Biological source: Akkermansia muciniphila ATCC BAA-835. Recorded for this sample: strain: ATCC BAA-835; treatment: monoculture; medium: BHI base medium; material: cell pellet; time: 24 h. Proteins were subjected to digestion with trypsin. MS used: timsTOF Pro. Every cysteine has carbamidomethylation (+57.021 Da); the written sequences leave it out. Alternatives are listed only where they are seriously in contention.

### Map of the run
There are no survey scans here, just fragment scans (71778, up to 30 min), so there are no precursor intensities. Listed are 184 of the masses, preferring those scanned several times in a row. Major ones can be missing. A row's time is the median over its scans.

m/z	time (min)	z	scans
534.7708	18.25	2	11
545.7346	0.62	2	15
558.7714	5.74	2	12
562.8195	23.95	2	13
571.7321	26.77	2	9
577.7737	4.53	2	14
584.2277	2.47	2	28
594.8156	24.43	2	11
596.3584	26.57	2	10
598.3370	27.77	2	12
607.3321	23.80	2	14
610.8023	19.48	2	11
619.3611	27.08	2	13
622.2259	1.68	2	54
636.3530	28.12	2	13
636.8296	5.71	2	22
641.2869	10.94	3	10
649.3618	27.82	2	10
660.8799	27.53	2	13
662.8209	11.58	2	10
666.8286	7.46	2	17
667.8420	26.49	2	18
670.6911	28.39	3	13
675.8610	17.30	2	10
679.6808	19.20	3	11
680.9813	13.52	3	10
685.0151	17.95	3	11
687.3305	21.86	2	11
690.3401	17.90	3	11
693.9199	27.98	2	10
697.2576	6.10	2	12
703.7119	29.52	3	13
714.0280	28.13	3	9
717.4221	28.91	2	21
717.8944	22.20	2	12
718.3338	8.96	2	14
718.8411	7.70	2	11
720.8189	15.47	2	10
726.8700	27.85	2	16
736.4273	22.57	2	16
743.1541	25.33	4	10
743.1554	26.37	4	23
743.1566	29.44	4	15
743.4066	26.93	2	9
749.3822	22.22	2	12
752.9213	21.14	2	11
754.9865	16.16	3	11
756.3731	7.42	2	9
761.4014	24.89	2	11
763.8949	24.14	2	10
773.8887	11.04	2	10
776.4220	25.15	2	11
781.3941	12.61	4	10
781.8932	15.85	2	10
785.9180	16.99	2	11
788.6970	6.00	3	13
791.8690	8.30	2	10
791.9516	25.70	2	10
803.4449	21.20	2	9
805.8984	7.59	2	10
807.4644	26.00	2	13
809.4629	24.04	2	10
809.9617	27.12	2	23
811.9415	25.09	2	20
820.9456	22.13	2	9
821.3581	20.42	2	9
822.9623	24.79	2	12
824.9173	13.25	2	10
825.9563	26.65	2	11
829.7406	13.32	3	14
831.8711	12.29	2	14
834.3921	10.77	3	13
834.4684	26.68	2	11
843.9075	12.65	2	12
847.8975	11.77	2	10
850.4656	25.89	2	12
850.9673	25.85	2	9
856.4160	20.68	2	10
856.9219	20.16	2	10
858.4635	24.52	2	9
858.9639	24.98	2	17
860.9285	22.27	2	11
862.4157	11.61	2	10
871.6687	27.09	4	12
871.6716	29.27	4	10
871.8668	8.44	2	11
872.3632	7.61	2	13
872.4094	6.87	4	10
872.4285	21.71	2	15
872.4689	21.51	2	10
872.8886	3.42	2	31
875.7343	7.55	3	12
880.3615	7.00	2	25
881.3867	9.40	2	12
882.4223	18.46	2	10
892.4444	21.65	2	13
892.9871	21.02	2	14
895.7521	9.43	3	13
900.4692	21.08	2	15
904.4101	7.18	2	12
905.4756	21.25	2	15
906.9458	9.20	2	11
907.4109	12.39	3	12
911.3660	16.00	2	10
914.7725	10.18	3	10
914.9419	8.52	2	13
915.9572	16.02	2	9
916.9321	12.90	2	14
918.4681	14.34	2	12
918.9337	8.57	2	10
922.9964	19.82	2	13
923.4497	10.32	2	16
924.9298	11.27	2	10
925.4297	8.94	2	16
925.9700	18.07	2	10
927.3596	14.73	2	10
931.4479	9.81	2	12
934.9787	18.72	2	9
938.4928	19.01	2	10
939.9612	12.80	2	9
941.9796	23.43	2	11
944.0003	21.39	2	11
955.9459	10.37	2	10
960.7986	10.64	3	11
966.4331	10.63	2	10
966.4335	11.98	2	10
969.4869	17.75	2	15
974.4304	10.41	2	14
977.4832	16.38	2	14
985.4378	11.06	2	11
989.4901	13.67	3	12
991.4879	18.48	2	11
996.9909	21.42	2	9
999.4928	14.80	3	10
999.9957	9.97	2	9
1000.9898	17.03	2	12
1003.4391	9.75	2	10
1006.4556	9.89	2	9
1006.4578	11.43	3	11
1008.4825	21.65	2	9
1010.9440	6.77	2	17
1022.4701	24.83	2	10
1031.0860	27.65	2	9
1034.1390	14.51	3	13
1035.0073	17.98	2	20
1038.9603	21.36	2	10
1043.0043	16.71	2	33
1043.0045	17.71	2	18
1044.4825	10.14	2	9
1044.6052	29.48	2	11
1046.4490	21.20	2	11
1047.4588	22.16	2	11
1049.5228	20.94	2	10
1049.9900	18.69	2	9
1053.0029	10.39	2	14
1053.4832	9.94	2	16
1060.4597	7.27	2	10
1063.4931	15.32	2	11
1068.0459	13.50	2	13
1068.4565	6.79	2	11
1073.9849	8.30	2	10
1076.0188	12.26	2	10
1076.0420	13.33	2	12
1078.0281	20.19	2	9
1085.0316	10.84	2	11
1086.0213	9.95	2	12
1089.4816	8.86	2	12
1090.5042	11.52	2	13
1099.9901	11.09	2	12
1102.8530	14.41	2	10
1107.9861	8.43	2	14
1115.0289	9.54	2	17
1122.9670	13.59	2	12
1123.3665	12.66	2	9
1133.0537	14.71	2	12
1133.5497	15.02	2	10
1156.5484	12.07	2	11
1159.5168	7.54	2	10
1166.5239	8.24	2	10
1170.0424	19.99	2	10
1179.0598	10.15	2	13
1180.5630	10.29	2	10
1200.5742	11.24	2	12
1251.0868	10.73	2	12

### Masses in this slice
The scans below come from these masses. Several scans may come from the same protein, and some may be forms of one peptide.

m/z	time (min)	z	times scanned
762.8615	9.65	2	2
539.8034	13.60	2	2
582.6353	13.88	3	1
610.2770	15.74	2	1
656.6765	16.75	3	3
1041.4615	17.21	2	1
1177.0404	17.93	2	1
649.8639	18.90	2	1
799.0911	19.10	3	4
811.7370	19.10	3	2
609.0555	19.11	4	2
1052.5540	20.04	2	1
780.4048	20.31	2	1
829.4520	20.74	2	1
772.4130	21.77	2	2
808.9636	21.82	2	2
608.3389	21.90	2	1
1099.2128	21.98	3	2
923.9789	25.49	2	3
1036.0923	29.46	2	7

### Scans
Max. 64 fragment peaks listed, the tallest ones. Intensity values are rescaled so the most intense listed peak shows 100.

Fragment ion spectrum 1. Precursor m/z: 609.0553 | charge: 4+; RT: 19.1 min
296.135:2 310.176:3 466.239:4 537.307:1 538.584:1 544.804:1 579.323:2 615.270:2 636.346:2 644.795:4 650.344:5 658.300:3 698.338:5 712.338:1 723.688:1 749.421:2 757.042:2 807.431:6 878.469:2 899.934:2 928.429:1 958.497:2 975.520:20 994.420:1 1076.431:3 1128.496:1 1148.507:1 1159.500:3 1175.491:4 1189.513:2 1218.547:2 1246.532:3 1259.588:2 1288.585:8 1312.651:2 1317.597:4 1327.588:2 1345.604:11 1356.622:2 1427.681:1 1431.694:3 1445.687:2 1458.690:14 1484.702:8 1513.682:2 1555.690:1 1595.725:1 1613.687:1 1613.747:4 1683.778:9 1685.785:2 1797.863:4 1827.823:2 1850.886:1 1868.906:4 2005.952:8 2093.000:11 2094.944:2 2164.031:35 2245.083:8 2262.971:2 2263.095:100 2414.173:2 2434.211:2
Identified fragments: y2 +YK at 310.176; y4 +LN at 537.307; y7 +GVN at 807.431; y8 +A at 878.469; y9 +P at 975.520; y10++ +I at 544.804; y13 +D(ca)SV at 1427.681; y14 +G at 1484.702; y15 +E at 1613.747; y17 +LA at 1797.863; y18 +A at 1868.906; y19 +H at 2005.952; y20 +S at 2093.000; y20+++ at 698.338; y21 +A at 2164.031; y22 +V at 2263.095; b7 at 636.346; b8 +L at 749.421; b12 at 1159.500; b13 +S at 1246.532; b14 +V at 1345.604; b15 +I at 1458.690; b18 +PAG at 1683.778; y9-NH3 at 958.497; y15-H2O at 1595.725; y18-H2O at 1850.886; y22-H2O at 2245.083; b14-H2O at 1327.588; a13 at 1218.547; internal ASH at 296.135
Best candidate: GIVASHALAEGDSVIPAGVNLNYK with a calcium ion in place of two protons (+37.947 Da) (unlocalised)
Match confidence: 0.90
Other candidates: none in contention
Protein: Uncharacterized protein (Amuc_0435, B2UNG1)

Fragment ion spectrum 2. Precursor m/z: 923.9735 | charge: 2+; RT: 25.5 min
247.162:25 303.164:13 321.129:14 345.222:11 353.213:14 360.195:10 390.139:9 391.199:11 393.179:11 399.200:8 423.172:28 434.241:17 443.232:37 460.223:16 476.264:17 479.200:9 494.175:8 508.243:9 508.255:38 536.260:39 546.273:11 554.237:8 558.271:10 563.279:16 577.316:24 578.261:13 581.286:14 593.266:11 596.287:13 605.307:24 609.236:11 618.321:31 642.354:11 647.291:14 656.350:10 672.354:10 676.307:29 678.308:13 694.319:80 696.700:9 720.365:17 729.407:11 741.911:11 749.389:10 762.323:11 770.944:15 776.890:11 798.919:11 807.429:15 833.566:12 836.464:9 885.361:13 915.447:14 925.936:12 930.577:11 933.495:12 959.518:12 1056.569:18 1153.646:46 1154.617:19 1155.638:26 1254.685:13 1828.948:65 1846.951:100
Identified fragments: y3 +VAR at 345.222; y4 +M at 476.264; y5 +E at 605.307; y8 +QLL at 959.518; y9 +P at 1056.569; y10 +P at 1153.646; y10++ at 577.316; y11 +T at 1254.685; y12++ +G at 656.350; b4 at 423.172; b5 +L at 536.260; b6 +G at 593.266; b7 +T at 694.319; b7-H2O at 676.307; a5 at 508.255; precursor-NH3++ at 915.447; precursor at 1846.951
Best candidate: YAMGLGTPPQLLEMVAR
Match confidence: 0.90
Other candidates: none in contention
Protein: Queuine tRNA-ribosyltransferase (tgt, B2UMR2)

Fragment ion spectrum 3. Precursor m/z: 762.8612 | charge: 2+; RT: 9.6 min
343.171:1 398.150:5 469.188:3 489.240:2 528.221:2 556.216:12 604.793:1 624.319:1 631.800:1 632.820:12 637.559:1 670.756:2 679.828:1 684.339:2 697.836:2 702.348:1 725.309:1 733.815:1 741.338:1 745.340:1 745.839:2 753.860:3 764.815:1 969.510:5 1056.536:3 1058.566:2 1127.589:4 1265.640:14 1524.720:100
Identified fragments: y4 at 489.240; y6 +NV at 702.348; y9 +PAV at 969.510; y10 +S at 1056.536; y11 +A at 1127.589; y12++ +H at 632.820; b3 +MEH at 398.150; b4 +A at 469.188; b5 +S at 556.216; y3-NH3 at 343.171; y6-H2O at 684.339; y12-NH3++ at 624.319; a5 at 528.221; precursor-H2O++ at 753.860; precursor at 1524.720
Best candidate: MEHASPAVNVENAR
Match confidence: 0.90
Other candidates: none in contention
Protein: ABC transporter related (Amuc_1179, B2URB9)

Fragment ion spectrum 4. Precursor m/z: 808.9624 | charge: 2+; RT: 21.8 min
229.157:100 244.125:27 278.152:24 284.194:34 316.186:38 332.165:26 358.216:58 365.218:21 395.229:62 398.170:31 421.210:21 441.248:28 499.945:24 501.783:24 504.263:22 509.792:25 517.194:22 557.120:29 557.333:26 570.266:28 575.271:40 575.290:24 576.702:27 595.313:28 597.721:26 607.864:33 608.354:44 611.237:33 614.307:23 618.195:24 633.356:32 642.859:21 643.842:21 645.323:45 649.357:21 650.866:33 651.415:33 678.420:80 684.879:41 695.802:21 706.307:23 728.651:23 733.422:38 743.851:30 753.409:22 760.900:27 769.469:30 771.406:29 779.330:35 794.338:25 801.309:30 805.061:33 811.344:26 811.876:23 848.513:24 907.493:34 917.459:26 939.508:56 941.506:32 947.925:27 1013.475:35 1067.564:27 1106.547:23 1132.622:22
Identified fragments: y2 +PL at 229.157; y3 +S at 316.186; y5 +TS at 504.263; y10 at 939.508; b3 +IVA at 284.194; b7 at 678.420; y8-H2O at 753.409
Best candidate: IVAPTPVPAPVATSSPL
Match confidence: 0.75
Other candidates: none of these (0.25)
Protein: Uncharacterized protein (Amuc_0435, B2UNG1), if the peptide is right

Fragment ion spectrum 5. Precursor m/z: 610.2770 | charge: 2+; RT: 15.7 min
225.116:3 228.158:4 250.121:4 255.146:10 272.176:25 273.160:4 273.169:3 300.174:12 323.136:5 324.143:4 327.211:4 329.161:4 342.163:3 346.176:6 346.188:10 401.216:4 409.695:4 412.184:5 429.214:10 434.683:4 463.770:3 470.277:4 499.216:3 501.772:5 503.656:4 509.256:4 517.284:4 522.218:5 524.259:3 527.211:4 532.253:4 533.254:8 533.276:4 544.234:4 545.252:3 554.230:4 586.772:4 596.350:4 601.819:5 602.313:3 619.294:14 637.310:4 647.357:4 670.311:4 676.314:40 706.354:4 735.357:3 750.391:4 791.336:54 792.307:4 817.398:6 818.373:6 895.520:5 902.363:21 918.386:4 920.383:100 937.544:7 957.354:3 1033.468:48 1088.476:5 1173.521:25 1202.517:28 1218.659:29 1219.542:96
Identified fragments: y3 +NGR at 346.188; y4 +W at 532.253; y5 +S at 619.294; y6 +G at 676.314; y7 +D at 791.336; y8 +E at 920.383; y9 +L at 1033.468; b2 +WL at 300.174; b3 +E at 429.214; b4 +D at 544.234; y3-NH3 at 329.161; y8-H2O at 902.363; a2 at 272.176; a3 at 401.216; precursor at 1219.542
Best candidate: WLEDGSWNGR
Match confidence: 0.99
Other candidates: none in contention
Protein: ABC transporter related (Amuc_1179, B2URB9)

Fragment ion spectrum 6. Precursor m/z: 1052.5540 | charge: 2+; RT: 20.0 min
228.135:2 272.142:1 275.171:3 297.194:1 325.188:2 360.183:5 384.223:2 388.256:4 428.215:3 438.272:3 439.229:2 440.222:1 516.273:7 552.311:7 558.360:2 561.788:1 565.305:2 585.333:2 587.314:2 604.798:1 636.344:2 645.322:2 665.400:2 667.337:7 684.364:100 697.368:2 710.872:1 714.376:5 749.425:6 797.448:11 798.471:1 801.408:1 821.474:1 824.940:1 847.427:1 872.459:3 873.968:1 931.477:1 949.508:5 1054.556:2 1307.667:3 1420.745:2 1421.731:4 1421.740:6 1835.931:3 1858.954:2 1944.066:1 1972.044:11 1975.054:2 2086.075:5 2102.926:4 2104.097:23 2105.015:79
Identified fragments: y3 +NLN at 360.183; y5 +GV at 516.273; y6 +A at 587.314; y7 +P at 684.364; y8 +I at 797.448; b6 at 565.305; b7 +A at 636.344; b8 +L at 749.425; b10 +AE at 949.508; b13++ +GDS at 604.798; b14 +V at 1307.667; b15 +I at 1420.745; b15++ at 710.872; b20 at 1858.954; b21 +L at 1972.044; y2-H2O at 228.135; y7-NH3 at 667.337; b14-H2O++ at 645.322; precursor at 2104.097; internal PAGV at 325.188; internal GVNL at 384.223; internal PAGVN at 439.229; internal PAGVNL at 552.311
Best candidate: GIVASHALAEGDSVIPAGVNLN
Match confidence: 0.99
Other candidates: none in contention
Protein: Uncharacterized protein (Amuc_0435, B2UNG1)

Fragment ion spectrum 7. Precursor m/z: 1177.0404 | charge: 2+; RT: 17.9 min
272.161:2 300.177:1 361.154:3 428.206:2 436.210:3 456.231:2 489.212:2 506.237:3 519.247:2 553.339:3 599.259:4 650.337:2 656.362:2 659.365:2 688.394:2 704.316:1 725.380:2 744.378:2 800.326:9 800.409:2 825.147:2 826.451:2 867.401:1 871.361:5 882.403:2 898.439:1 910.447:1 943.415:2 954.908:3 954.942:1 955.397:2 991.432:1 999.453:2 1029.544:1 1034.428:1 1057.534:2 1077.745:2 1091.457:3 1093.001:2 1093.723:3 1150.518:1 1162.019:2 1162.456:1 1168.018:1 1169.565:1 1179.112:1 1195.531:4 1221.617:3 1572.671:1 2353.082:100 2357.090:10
Identified fragments: y4 at 599.259; y6 +SN at 800.326; y7 +A at 871.361; y8 +Y at 1034.428; y9 +G at 1091.457; b3 +VAT at 272.161; b7 at 656.362; b9 +SG at 800.409; b5-H2O at 428.206; b8-H2O at 725.380; precursor-H2O++ at 1168.018
Best candidate: VATSSPLSGDIYAGYASNYTCR
Match confidence: 0.90
Other candidates: none in contention
Protein: Uncharacterized protein (Amuc_0435, B2UNG1)

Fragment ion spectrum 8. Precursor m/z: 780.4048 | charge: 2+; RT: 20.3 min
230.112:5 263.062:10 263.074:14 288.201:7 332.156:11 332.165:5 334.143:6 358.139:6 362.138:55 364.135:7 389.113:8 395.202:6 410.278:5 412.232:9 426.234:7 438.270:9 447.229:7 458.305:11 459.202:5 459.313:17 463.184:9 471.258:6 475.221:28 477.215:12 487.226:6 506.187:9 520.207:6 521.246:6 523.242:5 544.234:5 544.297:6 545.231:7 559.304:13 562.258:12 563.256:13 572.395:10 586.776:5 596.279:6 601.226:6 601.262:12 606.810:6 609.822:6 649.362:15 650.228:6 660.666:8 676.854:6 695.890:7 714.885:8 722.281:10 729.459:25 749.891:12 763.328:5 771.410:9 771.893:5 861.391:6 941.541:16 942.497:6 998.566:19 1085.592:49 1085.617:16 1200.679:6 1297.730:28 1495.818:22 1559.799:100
Identified fragments: y2 +LR at 288.201; y4 +GL at 458.305; y7 +GTI at 729.459; y9 +PD at 941.541; y10 +G at 998.566; y11 +S at 1085.592; y13 +VL at 1297.730; b2 +DM(ox) at 263.074; b3 +V at 362.138; b4 +L at 475.221; b5 +S at 562.258; b5-H2O at 544.234; b6-H2O at 601.262; a3 at 334.143; a4 at 447.229; precursor-H2O++ at 771.410; precursor-NH3++ at 771.893; precursor at 1559.799
Best candidate: DM(ox)VLSGPDGTIGLLR
Match confidence: 0.99
Other candidates: none in contention
Protein: ABC transporter related (Amuc_1179, B2URB9)

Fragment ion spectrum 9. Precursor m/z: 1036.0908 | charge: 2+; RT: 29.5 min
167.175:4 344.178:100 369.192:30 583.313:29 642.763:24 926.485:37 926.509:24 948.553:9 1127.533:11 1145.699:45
Identified fragments: y8 at 926.509; b11 at 1145.699
Best candidate: HLSLRPGSALIRQMGGLHK
Match confidence: 0.30
Other candidates: none of these (0.70)
Protein: Queuine tRNA-ribosyltransferase (tgt, B2UMR2), if the peptide is right

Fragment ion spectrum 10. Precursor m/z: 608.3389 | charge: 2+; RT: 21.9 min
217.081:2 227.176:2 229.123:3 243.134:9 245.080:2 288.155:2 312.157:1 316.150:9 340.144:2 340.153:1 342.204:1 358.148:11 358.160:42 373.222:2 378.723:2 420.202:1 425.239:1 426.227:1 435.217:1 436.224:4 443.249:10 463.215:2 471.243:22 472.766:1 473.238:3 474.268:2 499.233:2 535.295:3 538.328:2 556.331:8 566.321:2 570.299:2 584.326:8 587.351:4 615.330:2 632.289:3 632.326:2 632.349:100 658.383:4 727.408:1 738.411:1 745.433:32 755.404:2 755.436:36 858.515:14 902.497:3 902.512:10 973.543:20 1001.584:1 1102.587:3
Identified fragments: y3 +FNR at 436.224; y4 +V at 535.295; y5 +P at 632.349; y6 +L at 745.433; y6++ at 373.222; y7 +I at 858.515; y8 +D at 973.543; y9 +E at 1102.587; b2 +IE at 243.134; b3 +D at 358.160; b4 +I at 471.243; b5 +L at 584.326; b3-H2O at 340.153; b5-H2O at 566.321; a4 at 443.249; a5 at 556.331; internal IL at 227.176; internal DIL at 342.204
Best candidate: IEDILPVFNR
Match confidence: 0.99
Other candidates: none in contention
Protein: ABC transporter related (Amuc_1179, B2URB9)
Likely interfering peptide: TDVFPALDLAR (2+, m/z 609.33): b2 at 217.081; b3 at 316.150; b4 at 463.215; y4 at 474.268; y5 at 587.351; y6 at 658.383; y7 at 755.436; y8 at 902.512

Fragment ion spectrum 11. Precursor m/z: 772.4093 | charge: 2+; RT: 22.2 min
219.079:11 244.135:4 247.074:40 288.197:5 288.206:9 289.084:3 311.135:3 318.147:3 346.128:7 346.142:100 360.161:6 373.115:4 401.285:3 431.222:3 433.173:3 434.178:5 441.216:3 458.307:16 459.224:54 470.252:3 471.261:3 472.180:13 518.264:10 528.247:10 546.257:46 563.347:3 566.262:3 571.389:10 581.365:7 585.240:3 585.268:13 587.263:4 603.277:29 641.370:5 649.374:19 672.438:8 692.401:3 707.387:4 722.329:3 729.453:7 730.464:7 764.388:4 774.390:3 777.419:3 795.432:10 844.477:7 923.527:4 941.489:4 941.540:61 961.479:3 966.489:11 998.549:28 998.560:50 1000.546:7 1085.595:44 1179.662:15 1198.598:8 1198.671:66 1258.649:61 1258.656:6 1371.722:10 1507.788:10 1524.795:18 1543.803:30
Compared with scan 8, this peptide measures about 15.99 Da lighter. Recurring here: scan 8's y2, y4, y7, y9, y10 and y11. Shifted by that mass: that scan's b3 to 346.142, b4 to 459.224, b5 to 546.257.
Identified fragments: y2 +LR at 288.206; y3 +L at 401.285; y4 +G at 458.307; y5 +I at 571.389; y6 +T at 672.438; y7 +G at 729.453; y8 +D at 844.477; y9 +P at 941.540; y10 +G at 998.560; y11 +S at 1085.595; y12 +L at 1198.671; y13++ +V at 649.374; b2 +DM at 247.074; b3 +V at 346.142; b4 +L at 459.224; b5 +S at 546.257; b6 +G at 603.277; y9-H2O at 923.527; b4-H2O at 441.216; b5-H2O at 528.247; b6-H2O at 585.268; a2 at 219.079; a3 at 318.147; a5 at 518.264; precursor at 1543.803
Best candidate: DMVLSGPDGTIGLLR
Match confidence: 0.99
Other candidates: none in contention
Protein: ABC transporter related (Amuc_1179, B2URB9)
Likely interfering peptide: AVIPTVTEEILDGGK (2+, m/z 771.42): b6 at 581.365; y9 at 961.479; y12 at 1258.649; y13 at 1371.722

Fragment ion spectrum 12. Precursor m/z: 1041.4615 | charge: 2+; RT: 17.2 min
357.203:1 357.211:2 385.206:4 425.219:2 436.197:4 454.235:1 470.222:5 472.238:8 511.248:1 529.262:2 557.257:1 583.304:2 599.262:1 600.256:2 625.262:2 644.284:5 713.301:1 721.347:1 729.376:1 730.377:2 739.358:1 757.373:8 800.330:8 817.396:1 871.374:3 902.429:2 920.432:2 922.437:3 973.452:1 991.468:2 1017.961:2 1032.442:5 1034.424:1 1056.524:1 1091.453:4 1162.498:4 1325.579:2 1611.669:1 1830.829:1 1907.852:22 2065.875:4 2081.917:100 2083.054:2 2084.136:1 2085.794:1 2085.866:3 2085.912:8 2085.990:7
Against scan 7, this peptide measures about 271.16 Da lighter. Shared peaks include scan 7's y4, y6, y7, y8 and y9. Shifted by that mass: scan 7's b7 to 385.206 (b4 here), b9 to 529.262 (b6 here).
Identified fragments: y3 +TCR at 436.197; y4 +Y at 599.262; y5 +N at 713.301; y6 +S at 800.330; y7 +A at 871.374; y8 +Y at 1034.424; y9 +G at 1091.453; y10 +A at 1162.498; y17 at 1907.852; b4 at 385.206; b5 +S at 472.238; b6 +G at 529.262; b7 +D at 644.284; b8 +I at 757.373; b9 +Y at 920.432; b10 +A at 991.468; b5-H2O at 454.235; b6-H2O at 511.248; b8-H2O at 739.358; b9-H2O at 902.429; b10-H2O at 973.452; a4 at 357.211; a8 at 729.376; precursor-H2O++ at 1032.442; precursor at 2081.917; internal PLSGD at 470.222; internal PLSGDI at 583.304
Best candidate: SSPLSGDIYAGYASNYTCR
Match confidence: 0.99
Other candidates: none in contention
Protein: Uncharacterized protein (Amuc_0435, B2UNG1)

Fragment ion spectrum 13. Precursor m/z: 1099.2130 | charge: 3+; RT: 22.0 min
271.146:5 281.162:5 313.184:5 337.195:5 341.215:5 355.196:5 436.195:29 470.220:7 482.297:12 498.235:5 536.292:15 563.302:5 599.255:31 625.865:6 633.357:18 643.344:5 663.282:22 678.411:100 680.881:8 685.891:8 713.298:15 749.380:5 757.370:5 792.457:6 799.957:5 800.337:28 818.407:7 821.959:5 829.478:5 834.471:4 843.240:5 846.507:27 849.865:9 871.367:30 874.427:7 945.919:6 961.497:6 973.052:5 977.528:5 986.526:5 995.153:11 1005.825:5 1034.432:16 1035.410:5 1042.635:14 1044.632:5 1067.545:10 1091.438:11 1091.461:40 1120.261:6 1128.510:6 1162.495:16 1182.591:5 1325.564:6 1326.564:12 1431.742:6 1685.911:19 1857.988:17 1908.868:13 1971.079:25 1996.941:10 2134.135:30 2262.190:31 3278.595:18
Compared with scan 7, this peptide measures about 942.55 Da heavier. Recurring here: scan 7's y4, y6, y7, y8 and y9.
Identified fragments: y3 +TCR at 436.195; y4 +Y at 599.255; y5 +N at 713.298; y6 +S at 800.337; y7 +A at 871.367; y8 +Y at 1034.432; y9 +G at 1091.461; y10 +A at 1162.495; y11 +Y at 1325.564; y11++ at 663.282; b5 at 482.297; b7 +PV at 678.411; b9 +PA at 846.507; b11 +PV at 1042.635; b20 at 1857.988; b21 +I at 1971.079; b22 +Y at 2134.135; b24 +AG at 2262.190; y17-NH3++ at 945.919; internal PLSG at 355.196; internal PLSGD at 470.220
Best candidate: IVAPTPVPAPVATSSPLSGDIYAGYASNYTCR
Match confidence: 0.90
Other candidates: none in contention
Protein: Uncharacterized protein (Amuc_0435, B2UNG1)

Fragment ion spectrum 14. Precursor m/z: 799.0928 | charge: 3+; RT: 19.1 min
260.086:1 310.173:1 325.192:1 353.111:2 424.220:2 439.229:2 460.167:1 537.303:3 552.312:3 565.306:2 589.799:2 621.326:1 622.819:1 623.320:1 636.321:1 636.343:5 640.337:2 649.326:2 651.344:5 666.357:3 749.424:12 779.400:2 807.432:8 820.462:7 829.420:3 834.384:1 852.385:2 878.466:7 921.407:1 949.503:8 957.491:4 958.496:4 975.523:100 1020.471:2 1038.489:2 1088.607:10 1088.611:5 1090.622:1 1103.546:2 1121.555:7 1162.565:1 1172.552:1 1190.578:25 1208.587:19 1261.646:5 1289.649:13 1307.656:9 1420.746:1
Relative to scan 1, this peptide measures about 37.94 Da lighter. The peaks in common include that scan's b7, b8, y2, y4, y7, y8 and y9. Shifted by that mass: scan 1's b12 to 1121.555, b13 to 1208.587, b14 to 1307.656, b15 to 1420.746.
Identified fragments: y2 +YK at 310.173; y3 +N at 424.220; y4 +L at 537.303; y5 +N at 651.344; y7 +GV at 807.432; y8 +A at 878.466; y9 +P at 975.523; y10 +I at 1088.611; b6 at 565.306; b7 +A at 636.343; b8 +L at 749.424; b9 +A at 820.462; b10 +E at 949.503; b12 +GD at 1121.555; b13 +S at 1208.587; b14 +V at 1307.656; b15 +I at 1420.746; y9-NH3 at 958.496; y15-H2O++ at 779.400; b12-H2O at 1103.546; b13-H2O at 1190.578; b14-H2O at 1289.649; internal GDS at 260.086; internal PAGVN at 439.229; internal PAGVNL at 552.312
Best candidate: GIVASHALAEGDSVIPAGVNLNYK
Match confidence: 0.99
Other candidates: none in contention
Protein: Uncharacterized protein (Amuc_0435, B2UNG1)

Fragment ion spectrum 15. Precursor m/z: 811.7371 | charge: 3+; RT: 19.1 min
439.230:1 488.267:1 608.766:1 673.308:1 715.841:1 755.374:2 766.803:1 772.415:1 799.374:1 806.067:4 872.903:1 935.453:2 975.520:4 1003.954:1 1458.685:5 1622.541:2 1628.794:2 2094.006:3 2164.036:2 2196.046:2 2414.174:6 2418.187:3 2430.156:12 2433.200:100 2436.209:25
Identified fragments: y9 at 975.520; y9++ at 488.267; y21 at 2164.036; b14++ at 673.308; b15 +I at 1458.685; precursor-NH3+++ at 806.067; precursor at 2433.200
Best candidate: GIVASHALAEGDSVIPAGVNLNYK with a calcium ion in place of two protons (+37.947 Da); the site is not settled
Match confidence: 0.40
Other candidates: none of these (0.60)
Protein: Uncharacterized protein (Amuc_0435, B2UNG1), if the peptide is right

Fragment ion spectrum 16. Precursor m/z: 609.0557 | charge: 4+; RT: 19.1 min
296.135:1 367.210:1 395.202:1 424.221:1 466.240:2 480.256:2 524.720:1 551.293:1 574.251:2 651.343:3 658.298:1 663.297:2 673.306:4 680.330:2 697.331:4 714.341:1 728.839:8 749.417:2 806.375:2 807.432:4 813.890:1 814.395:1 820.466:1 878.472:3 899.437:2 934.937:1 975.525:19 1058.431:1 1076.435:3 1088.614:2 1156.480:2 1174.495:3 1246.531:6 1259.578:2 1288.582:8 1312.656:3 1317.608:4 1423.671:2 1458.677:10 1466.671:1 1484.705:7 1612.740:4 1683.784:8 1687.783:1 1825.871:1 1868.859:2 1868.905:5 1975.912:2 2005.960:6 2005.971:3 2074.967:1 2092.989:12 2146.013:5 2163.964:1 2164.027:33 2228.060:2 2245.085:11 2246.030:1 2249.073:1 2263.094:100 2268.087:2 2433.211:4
Same precursor as scan 1 and at about the same time. The peaks in common include that scan's y8, y9, y14, y18, y19, y20, y21 and y22.
Identified fragments: y3 +NYK at 424.221; y5 +NL at 651.343; y7 +GV at 807.432; y8 +A at 878.472; y9 +P at 975.525; y10 +I at 1088.614; y13++ +D(ca)SV at 714.341; y14 +G at 1484.705; y17++ +LAE at 899.437; y18 +A at 1868.905; y19 +H at 2005.971; y20 +S at 2092.989; y21 +A at 2164.027; y22 +V at 2263.094; b8 at 749.417; b9 +A at 820.466; b13 at 1246.531; b14++ +V at 673.306; b15 +I at 1458.677; b17++ +PA at 813.890; b18 +G at 1683.784; y14-H2O at 1466.671; y20-H2O at 2074.967; y21-H2O at 2146.013; y22-H2O at 2245.085; precursor at 2433.211; internal ASH at 296.135; internal VASH at 395.202; b17++ isotope at 814.395
Best candidate: GIVASHALAEGDSVIPAGVNLNYK and a calcium ion in place of two protons (+37.947 Da), position not fixed by the fragments
Match confidence: 0.90
Other candidates: none in contention
Protein: Uncharacterized protein (Amuc_0435, B2UNG1)

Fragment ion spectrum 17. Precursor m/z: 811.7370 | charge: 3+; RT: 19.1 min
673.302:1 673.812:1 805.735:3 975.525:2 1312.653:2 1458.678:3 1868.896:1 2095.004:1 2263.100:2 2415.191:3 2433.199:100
Identified fragments: y9 at 975.525; y18 at 1868.896; y22 at 2263.100; b14++ at 673.302; b15 +I at 1458.678; precursor-H2O+++ at 805.735; precursor at 2433.199
Best candidate: GIVASHALAEGDSVIPAGVNLNYK plus a calcium ion in place of two protons (+37.947 Da), site not determined
Match confidence: 0.40
Other candidates: none of these (0.60)
Protein: Uncharacterized protein (Amuc_0435, B2UNG1), if the peptide is right

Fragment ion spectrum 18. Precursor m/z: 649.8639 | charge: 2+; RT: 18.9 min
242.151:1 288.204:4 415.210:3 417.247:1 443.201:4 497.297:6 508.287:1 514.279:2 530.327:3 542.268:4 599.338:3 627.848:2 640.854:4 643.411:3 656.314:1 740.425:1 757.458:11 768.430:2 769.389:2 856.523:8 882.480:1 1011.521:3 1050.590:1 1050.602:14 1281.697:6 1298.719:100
Identified fragments: y2 +LR at 288.204; y3 +E at 417.247; y4 +L at 530.327; y5 +L at 643.411; y6 +N at 757.458; y7 +V at 856.523; y8++ +H at 497.297; y9 +G at 1050.602; y10++ +F at 599.338; b4 at 443.201; b5 +V at 542.268; b6 +N at 656.314; b7 +L at 769.389; b8 +L at 882.480; b9 +E at 1011.521; y6-NH3 at 740.425; a4 at 415.210; a5 at 514.279; precursor-H2O++ at 640.854; precursor at 1298.719
Best candidate: TFGHVNLLELR
Match confidence: 0.99
Other candidates: none in contention
Protein: ABC transporter related (Amuc_1179, B2URB9)

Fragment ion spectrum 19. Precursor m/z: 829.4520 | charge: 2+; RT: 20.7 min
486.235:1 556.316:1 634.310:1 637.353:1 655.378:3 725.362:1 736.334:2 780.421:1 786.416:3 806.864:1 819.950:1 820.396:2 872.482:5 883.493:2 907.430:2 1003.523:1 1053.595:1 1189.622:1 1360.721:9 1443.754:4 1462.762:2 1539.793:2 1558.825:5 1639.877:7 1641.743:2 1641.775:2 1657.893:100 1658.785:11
Identified fragments: y9 at 872.482; y10 +M at 1003.523; y13 +PIF at 1360.721; y15 +PT at 1558.825; b6 at 655.378; b7 +M at 786.416; y14-H2O at 1443.754; precursor at 1657.893
Best candidate: VPTPIFMPVGTQGSVK
Match confidence: 0.90
Other candidates: none in contention
Protein: Queuine tRNA-ribosyltransferase (tgt, B2UMR2)

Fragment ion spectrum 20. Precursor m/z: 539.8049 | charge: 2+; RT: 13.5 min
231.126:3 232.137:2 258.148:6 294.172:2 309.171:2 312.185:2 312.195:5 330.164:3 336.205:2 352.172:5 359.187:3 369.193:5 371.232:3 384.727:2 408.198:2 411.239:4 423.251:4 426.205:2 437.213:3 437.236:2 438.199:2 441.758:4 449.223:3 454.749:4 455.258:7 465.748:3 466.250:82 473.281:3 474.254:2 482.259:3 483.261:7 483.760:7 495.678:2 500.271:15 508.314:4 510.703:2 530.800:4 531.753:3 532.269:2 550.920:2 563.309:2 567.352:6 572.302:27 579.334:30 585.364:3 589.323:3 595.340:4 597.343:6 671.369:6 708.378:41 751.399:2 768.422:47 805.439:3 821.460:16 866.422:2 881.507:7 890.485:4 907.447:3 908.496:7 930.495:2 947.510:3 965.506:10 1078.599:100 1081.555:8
Identified fragments: y2 +GR at 232.137; y3 +H at 369.193; y4 +P at 466.250; y5 +L at 579.334; y6 +E at 708.378; y7 +L at 821.460; y7++ at 411.239; y8 +S at 908.496; y8++ at 454.749; y9 +G at 965.506; y9++ at 483.261; b3 +LGS at 258.148; b4 +L at 371.232; b5 +E at 500.271; y3-NH3 at 352.172; y4-NH3 at 449.223; y8-H2O at 890.485; y9-H2O at 947.510; y9-H2O++ at 474.254; b5-H2O at 482.259; b6-H2O at 595.340; precursor-H2O++ at 530.800; precursor at 1078.599; internal SLE at 330.164; y9++ isotope at 483.760
Best candidate: LGSLELPHGR
Match confidence: 0.99
Other candidates: none in contention
Protein: Queuine tRNA-ribosyltransferase (tgt, B2UMR2)
Likely interfering peptide: TPLPVPEAQK (2+, m/z 540.31): b5 at 508.314; y5 at 572.302; y6 at 671.369; y7 at 768.422; b8 at 805.439; y8 at 881.507

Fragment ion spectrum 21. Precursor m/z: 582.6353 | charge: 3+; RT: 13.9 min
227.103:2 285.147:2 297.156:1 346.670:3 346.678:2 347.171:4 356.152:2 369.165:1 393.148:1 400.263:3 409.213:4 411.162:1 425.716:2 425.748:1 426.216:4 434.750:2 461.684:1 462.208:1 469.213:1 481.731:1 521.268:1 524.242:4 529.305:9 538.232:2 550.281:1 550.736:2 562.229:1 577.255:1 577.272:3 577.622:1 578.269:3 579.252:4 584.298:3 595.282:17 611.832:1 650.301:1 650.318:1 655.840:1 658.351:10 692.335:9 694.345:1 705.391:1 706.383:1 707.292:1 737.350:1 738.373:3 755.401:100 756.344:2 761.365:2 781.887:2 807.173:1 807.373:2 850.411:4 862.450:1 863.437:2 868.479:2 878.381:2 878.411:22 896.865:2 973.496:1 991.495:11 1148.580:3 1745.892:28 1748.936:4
Identified fragments: y3 +KPR at 400.263; y4 +E at 529.305; y5 +E at 658.351; y6 +P at 755.401; y7 +L at 868.479; y7++ at 434.750; y10++ +APW at 611.832; b5 at 524.242; b6 +A at 595.282; b7 +P at 692.335; b7++ at 346.670; b8 +W at 878.411; b9 +L at 991.495; y6-NH3 at 738.373; y7-H2O++ at 425.748; b6-H2O at 577.272; b9-H2O at 973.496; a8 at 850.411; precursor at 1745.892; internal PE at 227.103; internal DHSA at 411.162
Best candidate: AIDHSAPWLPEEKPR
Match confidence: 0.99
Other candidates: none in contention
Protein: Queuine tRNA-ribosyltransferase (tgt, B2UMR2)

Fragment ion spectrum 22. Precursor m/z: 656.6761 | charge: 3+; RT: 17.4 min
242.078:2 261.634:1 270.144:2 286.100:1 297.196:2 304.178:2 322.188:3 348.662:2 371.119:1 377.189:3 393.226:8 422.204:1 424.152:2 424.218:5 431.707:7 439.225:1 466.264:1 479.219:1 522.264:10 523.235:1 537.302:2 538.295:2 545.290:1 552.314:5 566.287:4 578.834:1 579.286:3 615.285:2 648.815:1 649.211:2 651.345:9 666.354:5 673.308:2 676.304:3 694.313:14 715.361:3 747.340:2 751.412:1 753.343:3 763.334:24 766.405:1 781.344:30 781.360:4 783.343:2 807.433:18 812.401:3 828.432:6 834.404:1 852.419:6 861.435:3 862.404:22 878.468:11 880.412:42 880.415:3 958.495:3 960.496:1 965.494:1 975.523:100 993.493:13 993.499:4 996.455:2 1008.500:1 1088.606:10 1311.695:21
Against scan 14, this peptide measures about 427.25 Da lighter. Shared peaks include scan 14's y3, y4, y5, y7, y8, y9 and y10. Moved by the same mass: scan 14's b10 to 522.264 (b5 here), b12 to 694.313 (b7 here), b13 to 781.344 (b8 here), b14 to 880.415 (b9 here), b15 to 993.499 (b10 here).
Identified fragments: y3 +NYK at 424.218; y4 +L at 537.302; y5 +N at 651.345; y7 +GV at 807.433; y8 +A at 878.468; y9 +P at 975.523; y10 +I at 1088.606; b3 +HAL at 322.188; b4 +A at 393.226; b5 +E at 522.264; b5++ at 261.634; b6 +G at 579.286; b7 +D at 694.313; b8 +S at 781.344; b9 +V at 880.415; b10 +I at 993.499; y8-NH3 at 861.435; y9-NH3 at 958.495; y14-NH3++ at 715.361; b3-H2O at 304.178; b7-H2O at 676.304; b8-H2O at 763.334; b9-H2O at 862.404; b9-H2O++ at 431.707; a9 at 852.419; internal PAGVNL at 552.314
Best candidate: HALAEGDSVIPAGVNLNYK
Match confidence: 0.99
Other candidates: none in contention
Protein: Uncharacterized protein (Amuc_0435, B2UNG1)

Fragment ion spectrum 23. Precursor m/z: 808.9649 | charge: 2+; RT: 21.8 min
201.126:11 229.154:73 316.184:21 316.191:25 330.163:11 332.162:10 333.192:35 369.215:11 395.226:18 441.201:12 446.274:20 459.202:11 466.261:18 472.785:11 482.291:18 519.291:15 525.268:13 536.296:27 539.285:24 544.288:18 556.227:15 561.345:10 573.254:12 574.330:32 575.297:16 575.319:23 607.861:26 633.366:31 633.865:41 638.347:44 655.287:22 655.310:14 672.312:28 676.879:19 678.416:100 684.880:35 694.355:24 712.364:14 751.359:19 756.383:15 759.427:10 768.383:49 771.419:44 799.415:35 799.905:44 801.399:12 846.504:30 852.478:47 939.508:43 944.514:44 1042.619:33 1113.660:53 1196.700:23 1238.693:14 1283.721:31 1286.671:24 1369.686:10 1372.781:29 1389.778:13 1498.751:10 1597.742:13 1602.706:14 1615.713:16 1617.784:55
Against scan 13, this peptide measures about 1678.70 Da lighter. Shared peaks include scan 13's b5, b7, b9 and b11.
Identified fragments: y2 +PL at 229.154; y3 +S at 316.184; y6 +ATS at 575.297; y8 +PV at 771.419; y10 +PA at 939.508; b5 at 482.291; b7 +PV at 678.416; b9 +PA at 846.504; b11 +PV at 1042.619; b12 +A at 1113.660; b13-H2O at 1196.700; b14-H2O at 1283.721; internal PTPV at 395.226
Best candidate: IVAPTPVPAPVATSSPL
Match confidence: 0.90
Other candidates: none in contention
Protein: Uncharacterized protein (Amuc_0435, B2UNG1)

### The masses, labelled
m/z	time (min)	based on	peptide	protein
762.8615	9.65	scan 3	MEHASPAVNVENAR	ABC transporter related (B2URB9)
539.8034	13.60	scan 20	LGSLELPHGR	tgt
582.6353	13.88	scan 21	AIDHSAPWLPEEKPR	tgt
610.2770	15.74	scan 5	WLEDGSWNGR	ABC transporter related (B2URB9)
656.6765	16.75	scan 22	HALAEGDSVIPAGVNLNYK	Uncharacterized protein (B2UNG1)
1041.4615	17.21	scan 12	SSPLSGDIYAGYASNYTCR	Uncharacterized protein (B2UNG1)
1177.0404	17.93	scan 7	VATSSPLSGDIYAGYASNYTCR	Uncharacterized protein (B2UNG1)
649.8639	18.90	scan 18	TFGHVNLLELR	ABC transporter related (B2URB9)
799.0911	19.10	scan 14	GIVASHALAEGDSVIPAGVNLNYK	Uncharacterized protein (B2UNG1)
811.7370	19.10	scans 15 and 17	GIVASHALAEGDSVIPAGVNLNYK plus a calcium ion in place of two protons (+37.947 Da), site not determined (only a guess)	Uncharacterized protein (B2UNG1), if the peptide is right
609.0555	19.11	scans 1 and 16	GIVASHALAEGDSVIPAGVNLNYK and a calcium ion in place of two protons (+37.947 Da), position not fixed by the fragments	Uncharacterized protein (B2UNG1)
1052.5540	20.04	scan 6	GIVASHALAEGDSVIPAGVNLN	Uncharacterized protein (B2UNG1)
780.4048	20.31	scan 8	DM(ox)VLSGPDGTIGLLR	ABC transporter related (B2URB9)
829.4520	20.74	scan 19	VPTPIFMPVGTQGSVK	tgt
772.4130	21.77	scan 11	DMVLSGPDGTIGLLR	ABC transporter related (B2URB9)
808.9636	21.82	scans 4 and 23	IVAPTPVPAPVATSSPL	Uncharacterized protein (B2UNG1)
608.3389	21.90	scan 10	IEDILPVFNR	ABC transporter related (B2URB9)
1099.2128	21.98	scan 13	IVAPTPVPAPVATSSPLSGDIYAGYASNYTCR	Uncharacterized protein (B2UNG1)
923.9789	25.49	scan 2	YAMGLGTPPQLLEMVAR	tgt
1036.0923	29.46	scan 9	HLSLRPGSALIRQMGGLHK (only a guess)	tgt, if the peptide is right

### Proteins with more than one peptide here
- Scans 1, 6, 7, 12, 13, 14, 16, 22 and 23: 7 peptides of Uncharacterized protein (Amuc_0435, B2UNG1). These scans cover residues 28-83 of its 294 residues. Scans 4, 15 and 17 may belong here too.
- Scans 2, 19, 20 and 21: 4 peptides of Queuine tRNA-ribosyltransferase (tgt, B2UMR2). These scans cover residues 16-41 and 234-265 of its 377 residues. Scan 9 may belong here too.
- Scans 3, 5, 8, 10, 11 and 18: 5 peptides of ABC transporter related (Amuc_1179, B2URB9). These scans cover residues 1-14, 71-81, 94-118 and 209-218 of its 265 residues.